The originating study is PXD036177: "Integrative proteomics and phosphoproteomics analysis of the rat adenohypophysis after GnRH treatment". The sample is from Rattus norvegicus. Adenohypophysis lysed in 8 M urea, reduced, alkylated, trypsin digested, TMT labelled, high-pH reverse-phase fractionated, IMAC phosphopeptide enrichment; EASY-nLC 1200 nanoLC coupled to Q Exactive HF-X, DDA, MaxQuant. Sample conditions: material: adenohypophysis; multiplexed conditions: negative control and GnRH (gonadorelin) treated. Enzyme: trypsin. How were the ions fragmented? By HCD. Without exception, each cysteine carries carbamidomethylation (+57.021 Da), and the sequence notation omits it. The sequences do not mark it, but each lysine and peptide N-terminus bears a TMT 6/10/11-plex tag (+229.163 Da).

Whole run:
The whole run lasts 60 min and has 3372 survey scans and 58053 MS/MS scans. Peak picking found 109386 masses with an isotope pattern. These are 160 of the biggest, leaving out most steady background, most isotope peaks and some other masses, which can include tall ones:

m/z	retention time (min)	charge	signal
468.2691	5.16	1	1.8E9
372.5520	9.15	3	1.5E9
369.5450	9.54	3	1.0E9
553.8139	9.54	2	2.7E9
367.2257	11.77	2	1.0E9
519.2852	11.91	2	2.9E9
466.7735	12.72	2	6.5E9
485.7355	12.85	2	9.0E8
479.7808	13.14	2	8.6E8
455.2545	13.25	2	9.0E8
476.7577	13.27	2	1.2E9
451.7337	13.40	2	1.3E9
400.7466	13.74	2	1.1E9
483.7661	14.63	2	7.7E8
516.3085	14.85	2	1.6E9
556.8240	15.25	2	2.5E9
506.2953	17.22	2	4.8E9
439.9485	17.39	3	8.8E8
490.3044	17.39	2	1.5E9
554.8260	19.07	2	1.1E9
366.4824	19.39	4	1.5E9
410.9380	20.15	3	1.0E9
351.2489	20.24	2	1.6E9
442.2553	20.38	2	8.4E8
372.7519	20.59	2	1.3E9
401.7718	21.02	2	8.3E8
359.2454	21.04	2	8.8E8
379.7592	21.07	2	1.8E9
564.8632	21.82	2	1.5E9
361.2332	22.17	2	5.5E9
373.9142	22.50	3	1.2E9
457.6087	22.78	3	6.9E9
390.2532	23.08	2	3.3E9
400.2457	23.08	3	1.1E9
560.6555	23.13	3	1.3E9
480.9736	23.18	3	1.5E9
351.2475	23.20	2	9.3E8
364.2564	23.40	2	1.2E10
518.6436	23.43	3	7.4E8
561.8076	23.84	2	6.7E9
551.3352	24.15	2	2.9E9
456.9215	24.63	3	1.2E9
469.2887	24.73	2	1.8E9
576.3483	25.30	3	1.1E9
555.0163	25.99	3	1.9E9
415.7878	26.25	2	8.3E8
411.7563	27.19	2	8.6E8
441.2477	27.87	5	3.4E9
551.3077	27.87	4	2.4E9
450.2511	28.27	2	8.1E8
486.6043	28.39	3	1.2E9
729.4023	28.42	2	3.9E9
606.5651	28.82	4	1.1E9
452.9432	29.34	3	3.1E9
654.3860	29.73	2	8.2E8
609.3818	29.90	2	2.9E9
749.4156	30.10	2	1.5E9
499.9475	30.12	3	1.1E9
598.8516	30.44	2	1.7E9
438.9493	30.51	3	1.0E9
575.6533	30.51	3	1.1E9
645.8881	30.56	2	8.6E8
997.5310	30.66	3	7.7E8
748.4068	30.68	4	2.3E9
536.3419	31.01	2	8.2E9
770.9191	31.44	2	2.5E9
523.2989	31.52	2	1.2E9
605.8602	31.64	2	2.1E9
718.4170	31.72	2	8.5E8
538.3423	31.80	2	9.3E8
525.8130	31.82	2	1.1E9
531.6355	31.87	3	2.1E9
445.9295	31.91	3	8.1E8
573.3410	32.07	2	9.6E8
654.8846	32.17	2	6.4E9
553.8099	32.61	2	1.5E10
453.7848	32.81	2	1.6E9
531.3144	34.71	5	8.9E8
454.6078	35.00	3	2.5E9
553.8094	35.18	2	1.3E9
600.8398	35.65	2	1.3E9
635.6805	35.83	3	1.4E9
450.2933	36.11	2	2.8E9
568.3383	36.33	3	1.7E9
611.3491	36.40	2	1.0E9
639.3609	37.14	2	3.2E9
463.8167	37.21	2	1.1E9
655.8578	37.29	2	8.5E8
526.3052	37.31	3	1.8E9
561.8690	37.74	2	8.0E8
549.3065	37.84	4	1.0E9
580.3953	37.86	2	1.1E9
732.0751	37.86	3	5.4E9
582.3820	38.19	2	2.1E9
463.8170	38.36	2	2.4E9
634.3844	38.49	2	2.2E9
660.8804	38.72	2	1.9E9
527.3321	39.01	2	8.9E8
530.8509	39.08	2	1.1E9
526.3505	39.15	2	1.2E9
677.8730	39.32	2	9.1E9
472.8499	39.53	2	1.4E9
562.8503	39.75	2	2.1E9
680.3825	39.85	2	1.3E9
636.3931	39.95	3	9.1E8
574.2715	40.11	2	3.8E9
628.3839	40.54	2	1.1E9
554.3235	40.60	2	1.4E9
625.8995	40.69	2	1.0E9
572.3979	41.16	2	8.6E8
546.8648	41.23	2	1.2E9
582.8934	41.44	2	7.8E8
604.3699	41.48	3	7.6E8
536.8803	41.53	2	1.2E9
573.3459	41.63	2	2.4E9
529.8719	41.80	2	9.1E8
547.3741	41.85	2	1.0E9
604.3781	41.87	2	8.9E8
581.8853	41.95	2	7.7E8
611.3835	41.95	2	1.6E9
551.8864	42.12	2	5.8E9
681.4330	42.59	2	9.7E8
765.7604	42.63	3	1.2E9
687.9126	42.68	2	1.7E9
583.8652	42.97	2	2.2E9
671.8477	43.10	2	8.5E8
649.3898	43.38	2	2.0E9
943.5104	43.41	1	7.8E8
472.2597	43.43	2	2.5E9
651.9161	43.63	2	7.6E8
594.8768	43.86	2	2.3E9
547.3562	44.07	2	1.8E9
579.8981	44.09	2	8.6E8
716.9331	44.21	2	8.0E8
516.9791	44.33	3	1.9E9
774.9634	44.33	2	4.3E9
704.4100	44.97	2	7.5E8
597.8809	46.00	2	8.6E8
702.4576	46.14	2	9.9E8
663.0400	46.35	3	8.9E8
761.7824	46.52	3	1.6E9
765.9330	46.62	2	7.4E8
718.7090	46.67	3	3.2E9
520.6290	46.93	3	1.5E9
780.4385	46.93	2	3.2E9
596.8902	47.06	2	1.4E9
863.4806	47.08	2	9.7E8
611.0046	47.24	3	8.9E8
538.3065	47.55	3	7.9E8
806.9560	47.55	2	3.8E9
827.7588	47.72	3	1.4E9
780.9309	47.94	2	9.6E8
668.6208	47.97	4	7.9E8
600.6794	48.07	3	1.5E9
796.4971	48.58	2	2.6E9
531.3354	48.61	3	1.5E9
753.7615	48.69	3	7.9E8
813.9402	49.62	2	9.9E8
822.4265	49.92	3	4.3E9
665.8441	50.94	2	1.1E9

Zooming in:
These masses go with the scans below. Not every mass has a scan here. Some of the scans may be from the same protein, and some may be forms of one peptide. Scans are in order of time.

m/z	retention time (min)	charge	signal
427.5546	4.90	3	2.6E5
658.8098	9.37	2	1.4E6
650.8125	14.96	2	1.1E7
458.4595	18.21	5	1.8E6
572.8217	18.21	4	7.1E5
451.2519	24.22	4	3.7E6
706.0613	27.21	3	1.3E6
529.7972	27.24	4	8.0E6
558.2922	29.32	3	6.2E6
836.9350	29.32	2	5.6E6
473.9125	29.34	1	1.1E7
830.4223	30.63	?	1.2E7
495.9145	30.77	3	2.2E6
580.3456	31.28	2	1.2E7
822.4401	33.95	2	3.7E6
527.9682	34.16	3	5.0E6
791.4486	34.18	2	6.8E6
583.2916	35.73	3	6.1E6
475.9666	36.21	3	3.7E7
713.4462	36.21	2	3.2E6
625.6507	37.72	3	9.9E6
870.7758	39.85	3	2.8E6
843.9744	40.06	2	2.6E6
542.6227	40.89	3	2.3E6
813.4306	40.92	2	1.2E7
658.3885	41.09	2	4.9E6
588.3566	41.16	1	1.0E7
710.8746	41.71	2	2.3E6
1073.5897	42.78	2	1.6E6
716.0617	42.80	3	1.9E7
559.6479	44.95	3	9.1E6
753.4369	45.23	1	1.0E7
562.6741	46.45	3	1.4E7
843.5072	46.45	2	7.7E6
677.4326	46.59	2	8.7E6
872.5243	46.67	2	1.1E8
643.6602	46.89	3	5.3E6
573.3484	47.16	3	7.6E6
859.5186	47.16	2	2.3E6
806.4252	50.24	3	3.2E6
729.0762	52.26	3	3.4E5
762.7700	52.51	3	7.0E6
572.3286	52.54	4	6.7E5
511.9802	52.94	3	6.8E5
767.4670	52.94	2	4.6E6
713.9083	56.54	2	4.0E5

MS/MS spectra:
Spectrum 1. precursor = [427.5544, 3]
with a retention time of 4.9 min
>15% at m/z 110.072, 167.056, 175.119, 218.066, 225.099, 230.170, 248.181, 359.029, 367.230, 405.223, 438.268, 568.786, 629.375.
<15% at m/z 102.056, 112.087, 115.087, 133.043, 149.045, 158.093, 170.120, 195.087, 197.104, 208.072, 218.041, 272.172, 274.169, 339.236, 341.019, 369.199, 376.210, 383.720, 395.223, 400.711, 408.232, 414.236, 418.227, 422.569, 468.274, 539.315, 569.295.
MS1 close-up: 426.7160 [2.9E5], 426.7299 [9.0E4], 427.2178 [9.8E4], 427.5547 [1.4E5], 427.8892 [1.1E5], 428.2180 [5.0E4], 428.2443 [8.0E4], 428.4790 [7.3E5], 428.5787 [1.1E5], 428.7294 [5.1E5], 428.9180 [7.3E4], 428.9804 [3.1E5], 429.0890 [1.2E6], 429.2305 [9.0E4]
Interpretation: HTACNVGHR - 99%
Peak identities: 110.07 immonium H; 112.09 immonium R-NH3; 133.04 immonium C(cam); 158.09 y(1)-NH3; 175.12 y(1); 230.17 intact tag; 339.24 a(1); 367.23 b(1); 369.20 y(3); 468.27 b(2); 539.32 b(3)

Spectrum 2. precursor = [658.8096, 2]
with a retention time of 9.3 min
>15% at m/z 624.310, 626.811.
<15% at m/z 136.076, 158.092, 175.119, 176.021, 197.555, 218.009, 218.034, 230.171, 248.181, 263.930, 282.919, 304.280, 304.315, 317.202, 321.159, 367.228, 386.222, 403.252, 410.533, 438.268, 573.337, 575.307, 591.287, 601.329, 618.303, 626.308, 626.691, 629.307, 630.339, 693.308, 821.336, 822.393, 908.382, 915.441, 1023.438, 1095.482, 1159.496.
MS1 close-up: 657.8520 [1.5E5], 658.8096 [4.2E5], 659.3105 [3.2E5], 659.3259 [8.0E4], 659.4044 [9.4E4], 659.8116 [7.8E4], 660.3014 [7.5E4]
Interpretation: SNM(+15.99)DGSAAYR - 90%
Peak identities: 136.08 immonium Y; 158.09 y(1)-NH3; 175.12 y(1); 230.17 intact tag; 317.20 b(1); 321.16 y(2)-NH3; 403.25 a(2); 624.31 y(6); 626.81 parent-CH4SO++; 629.31 b(4)-CH4SO; 693.31 b(4); 915.44 b(8)-CH4SO

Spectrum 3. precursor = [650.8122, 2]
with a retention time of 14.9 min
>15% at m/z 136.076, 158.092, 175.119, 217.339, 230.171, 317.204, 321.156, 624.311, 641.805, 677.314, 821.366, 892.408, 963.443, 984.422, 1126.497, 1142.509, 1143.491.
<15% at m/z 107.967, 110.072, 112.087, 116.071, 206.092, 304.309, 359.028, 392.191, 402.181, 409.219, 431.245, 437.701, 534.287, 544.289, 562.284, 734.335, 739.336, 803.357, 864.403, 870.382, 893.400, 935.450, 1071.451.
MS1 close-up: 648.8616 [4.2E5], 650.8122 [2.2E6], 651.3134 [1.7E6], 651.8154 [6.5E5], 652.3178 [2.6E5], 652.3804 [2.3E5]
Against scan 2, this peptide measures about 15.99 Da lighter. Recurring here: that scan's b(1), y(1) and y(6). Moved by the same mass: scan 2's b(4) to 677.31.
Interpretation: SNMDGSAAYR - 99%
Peak identities: 112.09 immonium R-NH3; 136.08 immonium Y; 158.09 y(1)-NH3; 175.12 y(1); 230.17 intact tag; 317.20 b(1); 321.16 y(2)-NH3; 392.19 y(3)-NH3; 409.22 y(3); 431.25 b(2); 534.29 a(3); 562.28 b(3); 624.31 y(6); 641.81 parent-H2O++; 677.31 b(4); 734.34 b(5); 739.34 y(7); 803.36 b(6)-H2O; 821.37 b(6); 870.38 y(8); 892.41 b(7); 935.45 a(8); 963.44 b(8); 984.42 y(9); 1126.50 b(9)

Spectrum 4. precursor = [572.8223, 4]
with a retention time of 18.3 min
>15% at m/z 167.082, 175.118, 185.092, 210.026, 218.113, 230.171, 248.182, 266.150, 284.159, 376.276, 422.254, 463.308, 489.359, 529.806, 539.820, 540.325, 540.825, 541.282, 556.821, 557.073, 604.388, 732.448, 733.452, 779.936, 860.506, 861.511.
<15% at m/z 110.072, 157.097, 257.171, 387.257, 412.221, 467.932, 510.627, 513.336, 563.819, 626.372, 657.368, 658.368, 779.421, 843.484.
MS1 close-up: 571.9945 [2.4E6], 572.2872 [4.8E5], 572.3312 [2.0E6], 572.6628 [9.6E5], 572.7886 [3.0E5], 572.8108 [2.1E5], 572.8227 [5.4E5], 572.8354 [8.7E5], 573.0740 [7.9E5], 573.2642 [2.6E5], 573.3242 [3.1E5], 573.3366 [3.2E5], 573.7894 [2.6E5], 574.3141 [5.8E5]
Interpretation: RLAEDDKDGVM(+15.99)AHK - 90%
Peak identities: 110.07 immonium H; 230.17 intact tag; 257.17 y(2)++; 376.28 y(1); 467.93 b(8)+++; 513.34 y(2); 556.82 parent-CH4SO++++; 557.07 parent-CH4SO++++ iso1

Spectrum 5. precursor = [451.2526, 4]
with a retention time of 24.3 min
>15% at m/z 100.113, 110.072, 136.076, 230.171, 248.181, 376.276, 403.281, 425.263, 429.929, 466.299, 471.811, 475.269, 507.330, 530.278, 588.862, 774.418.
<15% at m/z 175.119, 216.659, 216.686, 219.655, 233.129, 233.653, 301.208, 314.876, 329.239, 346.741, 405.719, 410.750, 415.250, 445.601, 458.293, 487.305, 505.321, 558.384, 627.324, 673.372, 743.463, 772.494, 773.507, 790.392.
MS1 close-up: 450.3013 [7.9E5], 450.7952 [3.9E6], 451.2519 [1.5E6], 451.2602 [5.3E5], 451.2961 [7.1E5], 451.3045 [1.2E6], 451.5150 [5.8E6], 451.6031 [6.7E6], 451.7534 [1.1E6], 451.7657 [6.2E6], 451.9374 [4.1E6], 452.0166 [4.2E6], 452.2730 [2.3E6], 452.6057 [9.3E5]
Interpretation: DSLHQPQYVEK - 90%
Peak identities: 110.07 immonium H; 136.08 immonium Y; 230.17 intact tag; 376.28 y(1); 405.72 b(5)++; 487.31 y(2)-H2O; 505.32 y(2)

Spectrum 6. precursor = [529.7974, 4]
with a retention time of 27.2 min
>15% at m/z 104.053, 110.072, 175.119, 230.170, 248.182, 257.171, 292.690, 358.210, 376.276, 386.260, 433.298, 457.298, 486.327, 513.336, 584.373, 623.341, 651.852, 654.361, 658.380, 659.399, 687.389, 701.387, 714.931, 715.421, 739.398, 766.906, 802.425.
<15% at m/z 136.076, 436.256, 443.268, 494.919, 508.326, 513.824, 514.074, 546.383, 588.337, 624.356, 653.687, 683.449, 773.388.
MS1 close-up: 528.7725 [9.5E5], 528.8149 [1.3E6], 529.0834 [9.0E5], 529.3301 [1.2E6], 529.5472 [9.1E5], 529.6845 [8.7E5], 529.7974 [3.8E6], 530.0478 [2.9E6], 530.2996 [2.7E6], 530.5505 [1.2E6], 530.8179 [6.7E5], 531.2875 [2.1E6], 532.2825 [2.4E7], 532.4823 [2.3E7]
Compared with scan 4, this peptide measures about 172.10 Da lighter. The peaks in common include scan 4's y(1), y(2) and y(2)++.
Interpretation: LAEDDKDGVMAHK - 99%
Peak identities: 104.05 immonium M; 110.07 immonium H; 230.17 intact tag; 257.17 y(2)++; 292.69 y(3)++; 358.21 y(4)++; 376.28 y(1); 436.26 y(6)++; 513.34 y(2); 584.37 y(3); 623.34 b(7)++; 651.85 b(8)++; 701.39 b(9)++; 766.91 b(10)++; 773.39 b(5); 802.43 b(11)++

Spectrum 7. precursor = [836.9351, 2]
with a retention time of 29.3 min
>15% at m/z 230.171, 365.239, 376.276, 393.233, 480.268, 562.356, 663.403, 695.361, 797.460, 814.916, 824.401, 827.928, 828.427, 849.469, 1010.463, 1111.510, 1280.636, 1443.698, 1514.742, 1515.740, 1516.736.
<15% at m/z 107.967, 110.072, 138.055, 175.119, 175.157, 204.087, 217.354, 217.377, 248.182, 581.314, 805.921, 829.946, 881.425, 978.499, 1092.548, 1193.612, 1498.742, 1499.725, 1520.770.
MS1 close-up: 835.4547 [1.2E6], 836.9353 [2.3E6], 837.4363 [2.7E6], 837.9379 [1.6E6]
Interpretation: YSTNEGETWK - 99%
Peak identities: 230.17 intact tag; 365.24 a(1); 376.28 y(1); 393.23 b(1); 480.27 b(2); 562.36 y(2); 581.31 b(3); 663.40 y(3); 695.36 b(4); 824.40 b(5); 827.93 parent-H2O++; 828.43 parent-NH3++; 849.47 y(5); 881.43 b(6); 978.50 y(6); 1010.46 b(7); 1092.55 y(7); 1111.51 b(8); 1193.61 y(8); 1280.64 y(9)

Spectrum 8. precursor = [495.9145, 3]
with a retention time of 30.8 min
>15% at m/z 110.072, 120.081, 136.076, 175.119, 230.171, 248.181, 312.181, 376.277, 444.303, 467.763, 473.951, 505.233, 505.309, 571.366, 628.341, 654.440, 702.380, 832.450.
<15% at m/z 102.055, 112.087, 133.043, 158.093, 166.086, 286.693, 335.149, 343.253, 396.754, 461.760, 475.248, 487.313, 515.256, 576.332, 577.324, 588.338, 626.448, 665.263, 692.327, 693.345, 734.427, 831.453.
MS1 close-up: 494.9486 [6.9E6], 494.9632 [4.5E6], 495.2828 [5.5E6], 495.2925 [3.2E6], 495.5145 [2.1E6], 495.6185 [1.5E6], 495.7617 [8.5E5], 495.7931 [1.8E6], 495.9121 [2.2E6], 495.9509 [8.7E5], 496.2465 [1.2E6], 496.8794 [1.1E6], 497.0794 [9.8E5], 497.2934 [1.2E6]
Interpretation: ILDYSCSQDR - 99%
Peak identities: 112.09 immonium R-NH3; 133.04 immonium C(cam); 136.08 immonium Y; 158.09 y(1)-NH3; 175.12 y(1); 230.17 intact tag; 343.25 b(1); 505.23 y(4); 571.37 b(3); 665.26 y(5); 734.43 b(4)

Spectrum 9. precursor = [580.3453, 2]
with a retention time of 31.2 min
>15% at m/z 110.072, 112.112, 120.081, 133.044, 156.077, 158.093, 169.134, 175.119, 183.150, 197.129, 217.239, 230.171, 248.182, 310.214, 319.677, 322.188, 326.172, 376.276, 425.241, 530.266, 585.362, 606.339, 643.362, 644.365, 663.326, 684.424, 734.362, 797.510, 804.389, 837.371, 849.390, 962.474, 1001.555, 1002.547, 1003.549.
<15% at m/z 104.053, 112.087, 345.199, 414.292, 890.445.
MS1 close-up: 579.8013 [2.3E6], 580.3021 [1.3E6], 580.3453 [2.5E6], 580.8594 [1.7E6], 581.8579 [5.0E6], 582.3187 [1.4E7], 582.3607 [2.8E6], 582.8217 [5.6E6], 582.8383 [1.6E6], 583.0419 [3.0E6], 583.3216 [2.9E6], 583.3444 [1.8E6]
Interpretation: QNLVIMGR - 90%
Peak identities: 104.05 immonium M; 112.09 immonium R-NH3; 158.09 y(1)-NH3; 175.12 y(1); 230.17 intact tag; 585.36 b(3); 684.42 b(4); 797.51 b(5)

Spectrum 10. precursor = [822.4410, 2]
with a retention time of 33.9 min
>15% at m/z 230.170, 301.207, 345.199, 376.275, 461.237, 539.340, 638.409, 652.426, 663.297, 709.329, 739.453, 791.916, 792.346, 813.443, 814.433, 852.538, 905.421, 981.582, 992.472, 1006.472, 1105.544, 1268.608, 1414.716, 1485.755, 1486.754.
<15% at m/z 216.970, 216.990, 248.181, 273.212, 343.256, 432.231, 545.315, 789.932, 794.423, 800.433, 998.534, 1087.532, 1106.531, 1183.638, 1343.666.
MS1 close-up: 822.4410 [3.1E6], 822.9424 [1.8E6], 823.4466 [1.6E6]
Interpretation: ACSDELTVYK - 99%
Peak identities: 230.17 intact tag; 273.21 a(1); 301.21 b(1); 376.28 y(1); 461.24 b(2); 539.34 y(2); 638.41 y(3); 663.30 b(4); 739.45 y(4); 792.35 b(5); 813.44 parent-H2O++; 852.54 y(5); 905.42 b(6); 981.58 y(6); 1006.47 b(7); 1087.53 b(8)-H2O; 1105.54 b(8); 1183.64 y(8); 1268.61 b(9); 1343.67 y(9)

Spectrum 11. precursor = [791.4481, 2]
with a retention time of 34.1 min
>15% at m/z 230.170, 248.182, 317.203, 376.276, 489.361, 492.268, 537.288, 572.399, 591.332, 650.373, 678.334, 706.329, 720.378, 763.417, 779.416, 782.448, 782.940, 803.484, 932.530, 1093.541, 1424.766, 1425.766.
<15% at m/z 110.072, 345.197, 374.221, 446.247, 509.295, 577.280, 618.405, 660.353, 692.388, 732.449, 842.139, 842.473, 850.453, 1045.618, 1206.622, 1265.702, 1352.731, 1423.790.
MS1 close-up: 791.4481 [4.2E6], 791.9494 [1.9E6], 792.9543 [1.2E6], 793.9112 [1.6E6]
Interpretation: SGYIEANELK - 99%
Peak identities: 230.17 intact tag; 317.20 b(1); 374.22 b(2); 376.28 y(1); 489.36 y(2); 509.30 a(3); 537.29 b(3); 618.41 y(3); 650.37 b(4); 732.45 y(4); 779.42 b(5); 782.45 parent-H2O++; 782.94 parent-NH3++; 803.48 y(5); 850.45 b(6); 932.53 y(6); 1045.62 y(7); 1093.54 b(8); 1206.62 b(9); 1265.70 y(9)

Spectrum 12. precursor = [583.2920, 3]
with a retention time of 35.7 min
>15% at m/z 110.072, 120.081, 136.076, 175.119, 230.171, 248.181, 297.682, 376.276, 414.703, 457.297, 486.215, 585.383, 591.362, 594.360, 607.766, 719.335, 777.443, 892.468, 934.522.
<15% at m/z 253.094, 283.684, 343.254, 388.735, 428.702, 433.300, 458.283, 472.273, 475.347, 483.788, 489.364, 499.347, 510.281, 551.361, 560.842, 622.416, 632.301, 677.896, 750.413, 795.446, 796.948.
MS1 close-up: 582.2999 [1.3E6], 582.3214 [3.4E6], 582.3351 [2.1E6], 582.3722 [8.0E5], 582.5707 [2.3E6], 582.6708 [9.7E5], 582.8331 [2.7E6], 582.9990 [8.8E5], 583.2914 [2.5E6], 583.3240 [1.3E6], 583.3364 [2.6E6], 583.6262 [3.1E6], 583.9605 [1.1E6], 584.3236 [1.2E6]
Interpretation: QNCSHDWGIFVR - 99%
Peak identities: 110.07 immonium H; 120.08 immonium F; 175.12 y(1); 230.17 intact tag; 253.09 int HD; 428.70 b(5)++; 472.27 b(2); 486.22 b(6)++; 591.36 y(5); 607.77 b(8)++; 632.30 b(3); 719.34 b(4); 777.44 y(6); 892.47 y(7)

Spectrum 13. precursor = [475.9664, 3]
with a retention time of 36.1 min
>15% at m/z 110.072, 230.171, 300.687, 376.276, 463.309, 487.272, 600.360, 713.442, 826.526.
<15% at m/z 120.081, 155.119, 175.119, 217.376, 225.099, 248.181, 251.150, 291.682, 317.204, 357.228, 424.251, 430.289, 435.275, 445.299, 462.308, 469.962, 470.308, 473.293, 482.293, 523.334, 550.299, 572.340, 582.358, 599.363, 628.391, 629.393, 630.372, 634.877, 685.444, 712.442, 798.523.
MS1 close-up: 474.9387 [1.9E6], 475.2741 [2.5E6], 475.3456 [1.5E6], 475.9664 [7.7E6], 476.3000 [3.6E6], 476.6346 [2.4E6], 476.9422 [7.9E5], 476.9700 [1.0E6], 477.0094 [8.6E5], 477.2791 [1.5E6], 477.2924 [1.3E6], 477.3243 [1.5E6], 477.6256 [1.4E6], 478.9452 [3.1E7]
Interpretation: AADLLLHSK - 99%
Peak identities: 110.07 immonium H; 225.10 int HS; 230.17 intact tag; 251.15 int LH; 291.68 y(3)-H2O++; 300.69 y(3)++; 357.23 y(4)++; 376.28 y(1); 445.30 y(2)-H2O; 463.31 y(2); 469.96 parent-H2O+++; 470.31 y(6)++; 473.29 b(7)-H2O++; 482.29 b(7)++; 487.27 b(3); 582.36 y(3)-H2O; 600.36 b(4); 685.44 a(5); 713.44 b(5); 826.53 b(6)

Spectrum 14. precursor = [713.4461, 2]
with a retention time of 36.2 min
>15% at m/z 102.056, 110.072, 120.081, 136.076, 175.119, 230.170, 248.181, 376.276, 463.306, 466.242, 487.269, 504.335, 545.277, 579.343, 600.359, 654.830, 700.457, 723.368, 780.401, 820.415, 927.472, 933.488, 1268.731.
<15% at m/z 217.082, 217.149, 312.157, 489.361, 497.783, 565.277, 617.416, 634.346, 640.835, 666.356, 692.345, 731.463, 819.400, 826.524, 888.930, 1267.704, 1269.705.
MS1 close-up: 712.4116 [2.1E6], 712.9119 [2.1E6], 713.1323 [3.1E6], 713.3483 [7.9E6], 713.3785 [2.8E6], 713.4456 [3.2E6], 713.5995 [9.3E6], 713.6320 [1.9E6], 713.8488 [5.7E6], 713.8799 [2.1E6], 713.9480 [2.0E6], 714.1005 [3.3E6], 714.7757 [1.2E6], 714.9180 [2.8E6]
The same neutral mass as scan 13, at another charge and at about the same time. Shared peaks include that scan's b(3), b(4), b(6), y(1) and y(2).
Interpretation: AADLLLHSK - 98%
Peak identities: 110.07 immonium H; 230.17 intact tag; 376.28 y(1); 463.31 y(2); 487.27 b(3); 600.36 b(4); 826.52 b(6)

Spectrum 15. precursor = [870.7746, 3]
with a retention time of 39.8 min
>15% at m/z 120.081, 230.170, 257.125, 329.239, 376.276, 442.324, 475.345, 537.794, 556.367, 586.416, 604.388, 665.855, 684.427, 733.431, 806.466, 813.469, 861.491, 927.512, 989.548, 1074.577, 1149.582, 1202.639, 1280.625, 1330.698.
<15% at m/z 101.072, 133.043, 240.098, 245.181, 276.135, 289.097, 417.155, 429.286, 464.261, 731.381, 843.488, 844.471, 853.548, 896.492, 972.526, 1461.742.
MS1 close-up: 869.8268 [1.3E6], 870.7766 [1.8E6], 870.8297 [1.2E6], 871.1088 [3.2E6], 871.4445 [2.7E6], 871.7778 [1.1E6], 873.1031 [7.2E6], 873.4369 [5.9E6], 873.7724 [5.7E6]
Interpretation: VINQENFQQMCQQEEVK - 99%
Peak identities: 101.07 immonium Q; 120.08 immonium F; 133.04 immonium C(cam); 230.17 intact tag; 257.13 int QQ; 276.14 int FQ; 289.10 int CQ; 329.24 b(1); 376.28 y(1); 417.16 int CQQ; 442.32 b(2); 475.35 y(2); 556.37 b(3); 604.39 y(3); 684.43 b(4); 733.43 y(4); 813.47 b(5); 844.47 y(5)-NH3; 861.49 y(5); 927.51 b(6); 972.53 y(6)-NH3; 989.55 y(6); 1074.58 b(7); 1149.58 y(7); 1202.64 b(8); 1280.63 y(8); 1330.70 b(9); 1461.74 b(10)

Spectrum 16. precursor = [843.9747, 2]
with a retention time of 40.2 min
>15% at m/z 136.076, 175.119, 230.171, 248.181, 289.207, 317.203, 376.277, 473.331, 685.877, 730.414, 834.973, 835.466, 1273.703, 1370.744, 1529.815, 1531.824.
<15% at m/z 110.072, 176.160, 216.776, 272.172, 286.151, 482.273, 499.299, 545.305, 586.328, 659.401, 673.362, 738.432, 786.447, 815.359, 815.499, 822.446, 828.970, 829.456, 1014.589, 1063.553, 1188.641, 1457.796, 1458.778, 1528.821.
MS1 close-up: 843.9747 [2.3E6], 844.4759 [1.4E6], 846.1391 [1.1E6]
Interpretation: SPPLNYLSSPVQR - 99%
Peak identities: 136.08 immonium Y; 175.12 y(1); 230.17 intact tag; 286.15 y(2)-NH3; 289.21 a(1); 317.20 b(1); 482.27 y(4)-NH3; 499.30 y(4); 586.33 y(5); 673.36 y(6); 685.88 y(12)++; 738.43 b(5); 786.45 y(7); 834.97 parent-H2O++; 835.47 parent-NH3++; 1014.59 b(7); 1063.55 y(9); 1188.64 b(9); 1273.70 y(11); 1370.74 y(12)

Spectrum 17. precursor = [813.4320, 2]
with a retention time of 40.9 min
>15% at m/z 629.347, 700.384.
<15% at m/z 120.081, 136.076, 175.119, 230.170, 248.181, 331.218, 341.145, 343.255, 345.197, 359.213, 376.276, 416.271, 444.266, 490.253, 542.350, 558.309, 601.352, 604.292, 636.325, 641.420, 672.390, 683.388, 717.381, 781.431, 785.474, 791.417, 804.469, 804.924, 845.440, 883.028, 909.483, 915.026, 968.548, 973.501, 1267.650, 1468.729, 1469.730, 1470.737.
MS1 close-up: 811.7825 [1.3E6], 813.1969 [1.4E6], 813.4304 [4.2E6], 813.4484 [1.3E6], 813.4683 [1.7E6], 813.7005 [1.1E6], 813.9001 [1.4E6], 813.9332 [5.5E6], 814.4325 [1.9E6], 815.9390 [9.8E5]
Interpretation: EMNIQQLTTYR - 99%
Peak identities: 136.08 immonium Y; 175.12 y(1); 230.17 intact tag; 331.22 a(1); 359.21 b(1); 490.25 b(2); 604.29 b(3); 717.38 b(4); 804.92 parent-NH3++; 845.44 b(5); 909.48 y(7); 973.50 b(6); 1267.65 y(10)

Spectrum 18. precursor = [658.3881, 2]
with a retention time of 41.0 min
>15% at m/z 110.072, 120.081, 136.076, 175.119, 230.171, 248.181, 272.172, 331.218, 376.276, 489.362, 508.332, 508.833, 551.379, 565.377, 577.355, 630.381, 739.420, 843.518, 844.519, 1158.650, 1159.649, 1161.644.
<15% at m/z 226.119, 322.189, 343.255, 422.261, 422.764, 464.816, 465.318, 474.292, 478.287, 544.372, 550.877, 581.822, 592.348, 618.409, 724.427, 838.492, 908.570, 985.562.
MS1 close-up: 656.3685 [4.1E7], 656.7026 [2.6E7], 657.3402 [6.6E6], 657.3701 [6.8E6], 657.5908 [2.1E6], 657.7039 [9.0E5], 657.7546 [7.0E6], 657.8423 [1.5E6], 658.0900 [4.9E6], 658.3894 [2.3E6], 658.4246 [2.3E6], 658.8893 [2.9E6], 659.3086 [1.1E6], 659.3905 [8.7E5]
Interpretation: TFVFSEK - 98%
Peak identities: 120.08 immonium F; 230.17 intact tag; 331.22 b(1); 376.28 y(1); 478.29 b(2); 577.36 b(3); 592.35 y(3); 724.43 b(4); 739.42 y(4); 838.49 y(5); 985.56 y(6)

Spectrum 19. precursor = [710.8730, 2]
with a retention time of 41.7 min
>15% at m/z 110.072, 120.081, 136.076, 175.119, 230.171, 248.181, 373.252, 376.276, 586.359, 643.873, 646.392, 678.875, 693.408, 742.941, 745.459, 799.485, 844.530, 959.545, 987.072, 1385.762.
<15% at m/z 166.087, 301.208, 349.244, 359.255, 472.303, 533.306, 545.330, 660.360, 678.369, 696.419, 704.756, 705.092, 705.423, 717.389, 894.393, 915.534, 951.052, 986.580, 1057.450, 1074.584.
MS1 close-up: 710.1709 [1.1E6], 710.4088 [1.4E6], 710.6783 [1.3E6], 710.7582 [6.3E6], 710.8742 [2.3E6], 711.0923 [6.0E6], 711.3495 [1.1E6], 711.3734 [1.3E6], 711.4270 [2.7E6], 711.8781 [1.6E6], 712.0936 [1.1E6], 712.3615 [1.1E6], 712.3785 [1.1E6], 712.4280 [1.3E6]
Interpretation: FM(+15.99)DFVCK - 60%
Peak identities: 120.08 immonium F; 230.17 intact tag; 349.24 a(1); 359.26 y(1)-NH3; 376.28 y(1); 678.88 parent-CH4SO++
Likely co-fragmented peptide: MALDGQNIYNACCTLR, 3+, precursor 710.34. Ions: 175.12 y(1); 545.33 b(3); 660.36 b(4); 894.39 y(7); 1057.45 y(8)

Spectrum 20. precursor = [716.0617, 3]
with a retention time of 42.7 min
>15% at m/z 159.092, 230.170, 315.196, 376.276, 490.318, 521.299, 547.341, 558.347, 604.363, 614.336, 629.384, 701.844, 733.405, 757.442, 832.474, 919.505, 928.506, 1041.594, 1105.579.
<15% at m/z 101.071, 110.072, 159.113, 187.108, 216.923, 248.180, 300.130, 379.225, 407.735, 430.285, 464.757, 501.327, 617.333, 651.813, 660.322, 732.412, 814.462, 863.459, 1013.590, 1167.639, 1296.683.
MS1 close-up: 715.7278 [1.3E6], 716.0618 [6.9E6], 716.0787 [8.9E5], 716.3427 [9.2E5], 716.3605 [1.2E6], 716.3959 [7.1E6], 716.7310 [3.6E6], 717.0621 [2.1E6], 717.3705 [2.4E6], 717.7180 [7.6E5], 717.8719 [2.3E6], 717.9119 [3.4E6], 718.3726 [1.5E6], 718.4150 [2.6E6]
Interpretation: SLAGAQGNLWSVEGGNK - 99%
Peak identities: 101.07 immonium Q; 159.09 immonium W; 159.11 int SV-CO; 187.11 int SV; 230.17 intact tag; 300.13 int QGN; 376.28 y(1); 407.74 y(6)-H2O++; 430.29 b(2); 490.32 y(2); 501.33 b(3); 547.34 y(3); 558.35 b(4); 604.36 y(4); 629.38 b(5); 733.41 y(5); 757.44 b(6); 814.46 b(7); 832.47 y(6); 919.51 y(7); 928.51 b(8); 1013.59 a(9); 1041.59 b(9); 1105.58 y(8); 1296.68 b(11)-H2O

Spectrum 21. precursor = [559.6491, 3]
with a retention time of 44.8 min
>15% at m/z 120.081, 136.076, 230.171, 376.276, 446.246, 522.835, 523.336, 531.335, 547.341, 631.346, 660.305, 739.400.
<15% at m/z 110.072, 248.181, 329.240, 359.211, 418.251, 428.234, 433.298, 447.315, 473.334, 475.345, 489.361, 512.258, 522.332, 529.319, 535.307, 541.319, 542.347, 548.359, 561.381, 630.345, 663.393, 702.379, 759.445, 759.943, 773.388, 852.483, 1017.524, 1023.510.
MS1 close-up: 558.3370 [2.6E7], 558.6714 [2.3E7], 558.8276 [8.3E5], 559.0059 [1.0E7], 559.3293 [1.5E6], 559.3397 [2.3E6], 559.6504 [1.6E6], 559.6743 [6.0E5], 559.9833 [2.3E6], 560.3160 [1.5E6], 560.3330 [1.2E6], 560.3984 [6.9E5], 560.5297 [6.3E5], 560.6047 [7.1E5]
Interpretation: ATWNLSDIGNK - 45%
Peak identities: 230.17 intact tag; 376.28 y(1); 547.34 y(3); 702.38 b(4); 1017.52 b(7)

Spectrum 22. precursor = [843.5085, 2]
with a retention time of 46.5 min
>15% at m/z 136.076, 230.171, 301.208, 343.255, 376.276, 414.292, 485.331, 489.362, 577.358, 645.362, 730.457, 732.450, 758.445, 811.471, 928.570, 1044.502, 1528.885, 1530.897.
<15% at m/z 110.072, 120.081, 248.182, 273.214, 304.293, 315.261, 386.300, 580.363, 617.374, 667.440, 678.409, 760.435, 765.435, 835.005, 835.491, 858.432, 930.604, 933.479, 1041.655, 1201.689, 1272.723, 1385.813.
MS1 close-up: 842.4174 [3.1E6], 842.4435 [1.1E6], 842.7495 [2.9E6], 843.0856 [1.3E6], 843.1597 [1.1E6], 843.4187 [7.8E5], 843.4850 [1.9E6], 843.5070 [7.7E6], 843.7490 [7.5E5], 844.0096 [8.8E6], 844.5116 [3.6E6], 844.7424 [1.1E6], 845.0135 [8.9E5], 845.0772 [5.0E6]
Interpretation: ALACIPVNELK - 99%
Peak identities: 230.17 intact tag; 273.21 a(1); 301.21 b(1); 376.28 y(1); 386.30 a(2); 414.29 b(2); 485.33 b(3); 489.36 y(2); 645.36 b(4); 732.45 y(4); 758.45 b(5); 928.57 y(6); 1041.66 y(7); 1201.69 y(8); 1272.72 y(9); 1385.81 y(10)

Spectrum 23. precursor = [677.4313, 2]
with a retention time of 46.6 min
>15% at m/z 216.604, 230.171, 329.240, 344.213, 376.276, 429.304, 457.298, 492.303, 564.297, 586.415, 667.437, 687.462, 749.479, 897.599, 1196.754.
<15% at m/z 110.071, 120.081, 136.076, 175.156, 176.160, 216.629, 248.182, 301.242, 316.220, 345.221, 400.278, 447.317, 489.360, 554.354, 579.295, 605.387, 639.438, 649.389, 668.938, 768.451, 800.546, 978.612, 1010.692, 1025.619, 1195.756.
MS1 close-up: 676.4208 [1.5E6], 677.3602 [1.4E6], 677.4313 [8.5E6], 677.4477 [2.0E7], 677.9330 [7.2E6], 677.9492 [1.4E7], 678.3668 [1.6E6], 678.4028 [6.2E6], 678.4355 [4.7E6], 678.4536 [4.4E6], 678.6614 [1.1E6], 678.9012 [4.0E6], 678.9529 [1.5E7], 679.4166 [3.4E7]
Interpretation: VYIYPLK - 99%
Peak identities: 136.08 immonium Y; 230.17 intact tag; 301.24 a(1); 329.24 b(1); 376.28 y(1); 489.36 y(2); 492.30 b(2); 586.42 y(3); 605.39 b(3); 749.48 y(4); 768.45 b(4); 1025.62 y(6)
Likely co-fragmented peptide: NIPIPTLK, 2+, precursor 677.45. Ions: 457.30 b(2); 554.35 b(3); 667.44 b(4); 687.46 y(4); 800.55 y(5); 897.60 y(6)

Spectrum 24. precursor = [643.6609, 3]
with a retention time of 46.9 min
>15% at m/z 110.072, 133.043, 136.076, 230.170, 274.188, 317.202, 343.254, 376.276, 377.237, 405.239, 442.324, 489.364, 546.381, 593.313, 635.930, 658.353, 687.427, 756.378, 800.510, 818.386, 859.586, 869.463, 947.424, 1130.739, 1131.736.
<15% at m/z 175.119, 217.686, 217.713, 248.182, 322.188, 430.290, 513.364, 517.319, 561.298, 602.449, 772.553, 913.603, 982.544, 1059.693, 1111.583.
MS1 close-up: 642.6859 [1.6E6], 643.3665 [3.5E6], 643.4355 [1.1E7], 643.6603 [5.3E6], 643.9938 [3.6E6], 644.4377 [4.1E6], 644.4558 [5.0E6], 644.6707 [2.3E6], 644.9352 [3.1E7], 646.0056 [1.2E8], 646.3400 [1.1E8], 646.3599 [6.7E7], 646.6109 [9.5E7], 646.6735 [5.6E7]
Interpretation: FSEYLLECPSAEVR - 99%
Peak identities: 133.04 immonium C(cam); 136.08 immonium Y; 175.12 y(1); 230.17 intact tag; 274.19 y(2); 377.24 b(1); 561.30 y(5); 593.31 b(3); 658.35 y(6); 756.38 b(4); 818.39 y(7); 869.46 b(5); 947.42 y(8); 982.54 b(6); 1111.58 b(7)

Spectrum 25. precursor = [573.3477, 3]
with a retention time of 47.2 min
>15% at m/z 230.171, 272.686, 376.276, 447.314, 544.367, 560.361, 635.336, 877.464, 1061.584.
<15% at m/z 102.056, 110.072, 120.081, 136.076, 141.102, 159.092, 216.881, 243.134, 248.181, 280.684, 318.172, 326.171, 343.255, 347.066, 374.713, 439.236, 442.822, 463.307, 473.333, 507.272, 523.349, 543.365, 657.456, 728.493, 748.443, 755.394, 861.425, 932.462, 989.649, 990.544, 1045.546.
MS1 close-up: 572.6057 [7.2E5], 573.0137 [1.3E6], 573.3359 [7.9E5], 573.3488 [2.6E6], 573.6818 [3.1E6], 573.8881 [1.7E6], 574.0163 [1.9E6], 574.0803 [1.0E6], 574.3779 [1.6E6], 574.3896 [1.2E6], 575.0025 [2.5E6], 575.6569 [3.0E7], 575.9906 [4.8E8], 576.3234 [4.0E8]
Interpretation: NYQLELALPAK - 99%
Peak identities: 102.06 immonium E; 136.08 immonium Y; 230.17 intact tag; 243.13 int LE; 272.69 y(3)++; 376.28 y(1); 447.31 y(2); 544.37 y(3); 635.34 b(3); 657.46 y(4); 728.49 y(5); 877.46 b(5); 990.54 b(6); 1061.58 b(7)

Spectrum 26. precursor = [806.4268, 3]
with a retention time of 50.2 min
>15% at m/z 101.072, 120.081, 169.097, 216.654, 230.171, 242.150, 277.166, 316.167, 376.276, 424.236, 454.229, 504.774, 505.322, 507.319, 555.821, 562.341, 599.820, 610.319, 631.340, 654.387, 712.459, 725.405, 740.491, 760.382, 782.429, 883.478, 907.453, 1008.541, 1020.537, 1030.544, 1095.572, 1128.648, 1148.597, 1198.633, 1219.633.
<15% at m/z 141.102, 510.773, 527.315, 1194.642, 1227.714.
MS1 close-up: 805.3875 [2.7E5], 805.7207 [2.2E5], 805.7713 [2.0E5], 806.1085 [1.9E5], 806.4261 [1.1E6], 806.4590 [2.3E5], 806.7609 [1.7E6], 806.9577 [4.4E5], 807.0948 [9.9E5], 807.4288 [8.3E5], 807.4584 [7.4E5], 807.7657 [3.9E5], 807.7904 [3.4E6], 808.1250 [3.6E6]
Interpretation: GGTWEFLQAPAFTGYGEK - 99%
Peak identities: 101.07 immonium Q; 120.08 immonium F; 141.10 int AP-CO; 169.10 int AP; 230.17 intact tag; 242.15 int LQ; 316.17 int PAF; 376.28 y(1); 505.32 y(2); 562.34 y(3); 599.82 y(9)++; 631.34 b(4); 725.41 y(4); 760.38 b(5); 782.43 y(5); 883.48 y(6); 907.45 b(6); 1020.54 b(7); 1030.54 y(7); 1148.60 b(8); 1198.63 y(9); 1219.63 b(9)

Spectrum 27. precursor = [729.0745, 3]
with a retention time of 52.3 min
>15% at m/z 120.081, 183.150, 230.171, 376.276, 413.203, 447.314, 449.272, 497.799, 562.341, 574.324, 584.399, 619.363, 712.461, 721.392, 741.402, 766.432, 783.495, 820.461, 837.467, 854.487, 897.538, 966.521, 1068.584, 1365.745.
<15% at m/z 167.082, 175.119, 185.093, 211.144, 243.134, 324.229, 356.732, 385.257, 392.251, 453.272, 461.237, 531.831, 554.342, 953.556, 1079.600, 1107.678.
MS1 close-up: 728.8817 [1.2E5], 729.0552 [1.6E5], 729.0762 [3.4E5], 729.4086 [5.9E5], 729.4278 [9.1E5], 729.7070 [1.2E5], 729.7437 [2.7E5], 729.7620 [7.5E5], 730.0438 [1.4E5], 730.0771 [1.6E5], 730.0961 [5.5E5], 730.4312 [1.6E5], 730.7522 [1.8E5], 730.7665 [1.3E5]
Interpretation: ACLFVPSIDVLNQNPLR - 99%
Peak identities: 120.08 immonium F; 175.12 y(1); 230.17 intact tag; 385.26 y(3); 413.20 int PSID; 461.24 b(2); 574.32 b(3); 721.39 b(4); 741.40 y(6); 820.46 b(5); 837.47 y(7)-NH3; 854.49 y(7); 953.56 y(8); 1068.58 y(9); 1365.75 y(12)

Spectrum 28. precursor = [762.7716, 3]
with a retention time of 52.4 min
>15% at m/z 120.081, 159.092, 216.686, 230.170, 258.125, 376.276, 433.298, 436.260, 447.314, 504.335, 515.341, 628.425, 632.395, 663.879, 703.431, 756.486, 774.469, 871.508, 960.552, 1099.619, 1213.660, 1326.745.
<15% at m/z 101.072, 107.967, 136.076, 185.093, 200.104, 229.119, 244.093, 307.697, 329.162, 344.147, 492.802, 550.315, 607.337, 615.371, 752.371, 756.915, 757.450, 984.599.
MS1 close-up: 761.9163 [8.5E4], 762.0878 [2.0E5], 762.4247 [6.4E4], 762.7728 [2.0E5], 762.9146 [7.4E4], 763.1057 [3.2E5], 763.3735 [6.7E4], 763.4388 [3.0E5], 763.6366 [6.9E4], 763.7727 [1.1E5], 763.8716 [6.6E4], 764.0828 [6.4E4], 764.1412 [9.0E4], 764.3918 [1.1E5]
Interpretation: ALTLQDLDNIWAAQAGK - 99%
Peak identities: 101.07 immonium Q; 159.09 immonium W; 200.10 int AQ; 229.12 int DL; 230.17 intact tag; 244.09 int QD; 258.13 int WA; 329.16 int WAA; 344.15 int DLD; 376.28 y(1); 433.30 y(2); 504.34 y(3); 515.34 b(3); 615.37 y(4)-NH3; 628.43 b(4); 632.40 y(4); 703.43 y(5); 756.49 b(5); 756.92 y(12)-H2O++; 757.45 y(6)-NH3; 774.47 y(6); 871.51 b(6); 960.55 y(7); 984.60 b(7); 1099.62 b(8); 1213.66 b(9); 1326.75 b(10)

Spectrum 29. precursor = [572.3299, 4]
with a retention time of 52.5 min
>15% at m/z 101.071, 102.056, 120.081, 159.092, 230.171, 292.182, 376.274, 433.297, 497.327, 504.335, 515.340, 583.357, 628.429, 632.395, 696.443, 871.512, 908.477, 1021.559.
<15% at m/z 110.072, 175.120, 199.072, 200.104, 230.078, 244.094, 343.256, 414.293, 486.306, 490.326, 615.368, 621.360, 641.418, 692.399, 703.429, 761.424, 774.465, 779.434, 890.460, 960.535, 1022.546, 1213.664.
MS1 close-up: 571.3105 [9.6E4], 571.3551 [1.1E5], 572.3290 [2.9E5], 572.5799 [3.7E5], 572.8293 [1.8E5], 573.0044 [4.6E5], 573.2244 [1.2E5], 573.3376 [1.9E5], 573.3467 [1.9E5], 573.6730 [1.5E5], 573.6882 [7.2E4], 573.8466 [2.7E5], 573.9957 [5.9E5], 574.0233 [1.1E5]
The same neutral mass as scan 28, at another charge and at about the same time. Shared peaks include that scan's b(9), y(1), y(2), y(3), y(4), y(5), y(6) and y(7).
Interpretation: ALTLQDLDNIWAAQAGK - 99%
Peak identities: 101.07 immonium Q; 159.09 immonium W; 200.10 int AQ; 230.08 int DN; 230.17 intact tag; 244.09 int QD; 376.27 y(1); 414.29 b(2); 433.30 y(2); 497.33 b(3)-H2O; 504.34 y(3); 515.34 b(3); 615.37 y(4)-NH3; 628.43 b(4); 632.40 y(4); 703.43 y(5); 774.47 y(6); 871.51 b(6); 960.54 y(7); 1213.66 b(9)

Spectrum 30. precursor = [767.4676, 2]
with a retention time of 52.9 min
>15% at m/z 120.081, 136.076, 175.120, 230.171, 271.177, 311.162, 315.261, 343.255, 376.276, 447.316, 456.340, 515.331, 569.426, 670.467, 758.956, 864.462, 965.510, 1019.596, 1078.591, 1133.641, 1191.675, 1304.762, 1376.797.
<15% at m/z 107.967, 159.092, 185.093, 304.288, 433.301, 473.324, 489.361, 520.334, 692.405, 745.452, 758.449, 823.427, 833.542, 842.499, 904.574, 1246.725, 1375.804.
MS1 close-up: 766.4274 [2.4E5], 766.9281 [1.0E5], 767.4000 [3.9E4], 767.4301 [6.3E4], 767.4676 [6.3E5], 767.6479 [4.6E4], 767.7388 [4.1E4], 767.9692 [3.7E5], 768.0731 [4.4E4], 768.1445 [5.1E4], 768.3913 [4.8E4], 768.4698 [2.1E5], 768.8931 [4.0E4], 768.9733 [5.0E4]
Interpretation: LLLTYADNILR - 99%
Peak identities: 136.08 immonium Y; 175.12 y(1); 230.17 intact tag; 271.18 y(2)-NH3; 315.26 a(1); 343.26 b(1); 456.34 b(2); 515.33 y(4); 569.43 b(3); 670.47 b(4); 758.96 parent-NH3++; 833.54 b(5); 864.46 y(7); 904.57 b(6); 965.51 y(8); 1019.60 b(7); 1078.59 y(9); 1133.64 b(8); 1191.68 y(10); 1246.73 b(9)

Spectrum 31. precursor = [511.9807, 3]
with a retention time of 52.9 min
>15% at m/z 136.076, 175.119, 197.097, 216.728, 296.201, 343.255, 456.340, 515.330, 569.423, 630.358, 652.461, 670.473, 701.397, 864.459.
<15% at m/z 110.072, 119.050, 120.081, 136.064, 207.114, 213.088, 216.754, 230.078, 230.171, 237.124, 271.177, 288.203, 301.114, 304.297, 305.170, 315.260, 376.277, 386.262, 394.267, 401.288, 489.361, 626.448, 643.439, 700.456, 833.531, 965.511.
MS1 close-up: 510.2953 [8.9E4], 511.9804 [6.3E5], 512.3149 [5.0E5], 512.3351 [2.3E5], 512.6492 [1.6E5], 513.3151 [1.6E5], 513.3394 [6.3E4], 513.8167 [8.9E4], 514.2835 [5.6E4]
Same neutral mass as scan 30, at another charge and at about the same time. Recurring here: that scan's b(2), b(3), b(4), b(5), y(1), y(4), y(7) and y(8).
Interpretation: LLLTYADNILR - 99%
Peak identities: 136.08 immonium Y; 175.12 y(1); 230.08 int DN; 230.17 intact tag; 271.18 y(2)-NH3; 288.20 y(2); 301.11 int ADN; 315.26 a(1); 343.26 b(1); 401.29 y(3); 456.34 b(2); 515.33 y(4); 569.42 b(3); 630.36 y(5); 652.46 b(4)-H2O; 670.47 b(4); 701.40 y(6); 833.53 b(5); 864.46 y(7); 965.51 y(8)

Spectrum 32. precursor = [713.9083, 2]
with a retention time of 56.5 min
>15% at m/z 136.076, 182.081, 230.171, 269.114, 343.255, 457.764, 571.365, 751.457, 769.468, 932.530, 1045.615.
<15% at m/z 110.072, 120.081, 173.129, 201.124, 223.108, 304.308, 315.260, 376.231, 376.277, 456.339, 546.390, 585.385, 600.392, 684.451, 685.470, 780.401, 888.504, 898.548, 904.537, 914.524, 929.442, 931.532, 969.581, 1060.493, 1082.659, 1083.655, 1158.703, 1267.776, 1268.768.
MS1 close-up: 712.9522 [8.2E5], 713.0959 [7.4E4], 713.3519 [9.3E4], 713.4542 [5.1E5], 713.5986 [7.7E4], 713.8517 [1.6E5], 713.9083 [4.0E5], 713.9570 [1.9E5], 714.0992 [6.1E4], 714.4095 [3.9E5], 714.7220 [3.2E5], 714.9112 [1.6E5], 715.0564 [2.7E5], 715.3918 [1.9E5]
Interpretation: ILDPTYILSY - 99%
Peak identities: 136.08 immonium Y; 173.13 int LS-CO; 182.08 y(1); 201.12 int LS; 230.17 intact tag; 269.11 y(2); 315.26 a(1); 343.26 b(1); 456.34 b(2); 571.37 b(3); 751.46 b(5)-H2O; 769.47 b(5); 904.54 a(6); 914.52 b(6)-H2O; 932.53 b(6); 1045.62 b(7); 1158.70 b(8)

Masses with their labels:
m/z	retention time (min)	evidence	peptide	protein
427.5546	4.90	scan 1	HTACNVGHR	Cdkn2c
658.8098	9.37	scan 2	SNM(+15.99)DGSAAYR	Sorl1
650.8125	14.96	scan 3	SNMDGSAAYR	Sorl1
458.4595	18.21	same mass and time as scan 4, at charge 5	RLAEDDKDGVM(+15.99)AHK	Usp9x
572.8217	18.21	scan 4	RLAEDDKDGVM(+15.99)AHK	Usp9x
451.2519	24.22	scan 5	DSLHQPQYVEK	Usp9x
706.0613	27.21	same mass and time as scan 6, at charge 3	LAEDDKDGVMAHK	Usp9x
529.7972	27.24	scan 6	LAEDDKDGVMAHK	Usp9x
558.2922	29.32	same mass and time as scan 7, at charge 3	YSTNEGETWK	Sorl1
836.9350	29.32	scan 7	YSTNEGETWK	Sorl1
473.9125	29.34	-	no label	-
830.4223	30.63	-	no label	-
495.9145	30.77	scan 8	ILDYSCSQDR	Usp9x
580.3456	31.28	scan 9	QNLVIMGR	Dhfr
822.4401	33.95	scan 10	ACSDELTVYK	Sorl1
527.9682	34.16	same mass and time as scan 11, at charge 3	SGYIEANELK	Calb2
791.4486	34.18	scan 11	SGYIEANELK	Calb2
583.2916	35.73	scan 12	QNCSHDWGIFVR	Rig1
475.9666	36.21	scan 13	AADLLLHSK	Sorl1
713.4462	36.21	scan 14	AADLLLHSK	Sorl1
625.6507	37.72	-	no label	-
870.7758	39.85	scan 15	VINQENFQQMCQQEEVK	Xpo4
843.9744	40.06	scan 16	SPPLNYLSSPVQR	Xpo4
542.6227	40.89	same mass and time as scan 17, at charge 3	EMNIQQLTTYR	Calb2
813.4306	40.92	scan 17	EMNIQQLTTYR	Calb2
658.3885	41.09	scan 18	TFVFSEK	Sorl1
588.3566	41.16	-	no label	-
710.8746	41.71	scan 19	FM(+15.99)DFVCK (uncertain)	Sorl1, if the peptide is right
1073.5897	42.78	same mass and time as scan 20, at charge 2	SLAGAQGNLWSVEGGNK	Pcyox1l
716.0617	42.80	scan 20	SLAGAQGNLWSVEGGNK	Pcyox1l
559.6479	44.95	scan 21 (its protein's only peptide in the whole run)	ATWNLSDIGNK (only a guess)	Tmem45a, if the peptide is right (rests on one peptide)
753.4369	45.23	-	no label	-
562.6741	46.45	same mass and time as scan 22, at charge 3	ALACIPVNELK	Ngly1
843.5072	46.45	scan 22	ALACIPVNELK	Ngly1
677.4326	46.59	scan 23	VYIYPLK	Ext2
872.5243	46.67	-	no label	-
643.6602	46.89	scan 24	FSEYLLECPSAEVR	Usp9x
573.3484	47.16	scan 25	NYQLELALPAK	Rig1
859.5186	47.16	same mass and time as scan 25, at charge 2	NYQLELALPAK	Rig1
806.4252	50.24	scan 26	GGTWEFLQAPAFTGYGEK	Sorl1
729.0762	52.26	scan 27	ACLFVPSIDVLNQNPLR	Ext2
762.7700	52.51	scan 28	ALTLQDLDNIWAAQAGK	Usp9x
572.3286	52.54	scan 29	ALTLQDLDNIWAAQAGK	Usp9x
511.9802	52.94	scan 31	LLLTYADNILR	Ngly1
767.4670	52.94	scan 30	LLLTYADNILR	Ngly1
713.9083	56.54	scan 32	ILDPTYILSY	Rig1

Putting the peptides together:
- Scans 2, 3, 7, 10, 13, 14, 18 and 26: 6 peptides of Sortilin-related receptor (Sorl1, P0DSP1). These scans cover residues 206-214, 447-464, 563-579, 905-914 and 1548-1557 of its 2215 residues. Scan 19 may belong here too.
- Scans 4, 5, 6, 8, 24, 28 and 29: 6 peptides of ubiquitinyl hydrolase 1 (Usp9x, A0A0G2K2C7). These scans cover residues 402-412, 425-441, 493-506, 535-544 and 2105-2118 of its 2559 residues.
- Scans 11 and 17: 2 peptides of Calretinin (Calb2, P47728). These scans cover residues 124-133 and 234-244 of its 271 residues.
- Scans 12, 25 and 32: 3 peptides of RNA helicase (Rig1, A0A8I6GKW7). These scans cover residues 19-28, 246-256 and 868-879 of its 926 residues.
- Scans 15 and 16: 2 peptides of Exportin-4 (Xpo4, A0ABK0LER7). These scans cover residues 862-874 and 911-927 of its 1276 residues.
- Scans 22, 30 and 31: 2 peptides of Peptide-N(4)-(N-acetyl-beta-glucosaminyl)asparagine amidase (Ngly1, Q5XI55). These scans cover residues 34-44 and 191-201 of its 651 residues.
- Scans 23 and 27: 2 peptides of Exostosin glycosyltransferase 2 (Ext2, A0A0G2KAH7). These scans cover residues 179-185 and 223-239 of its 791 residues.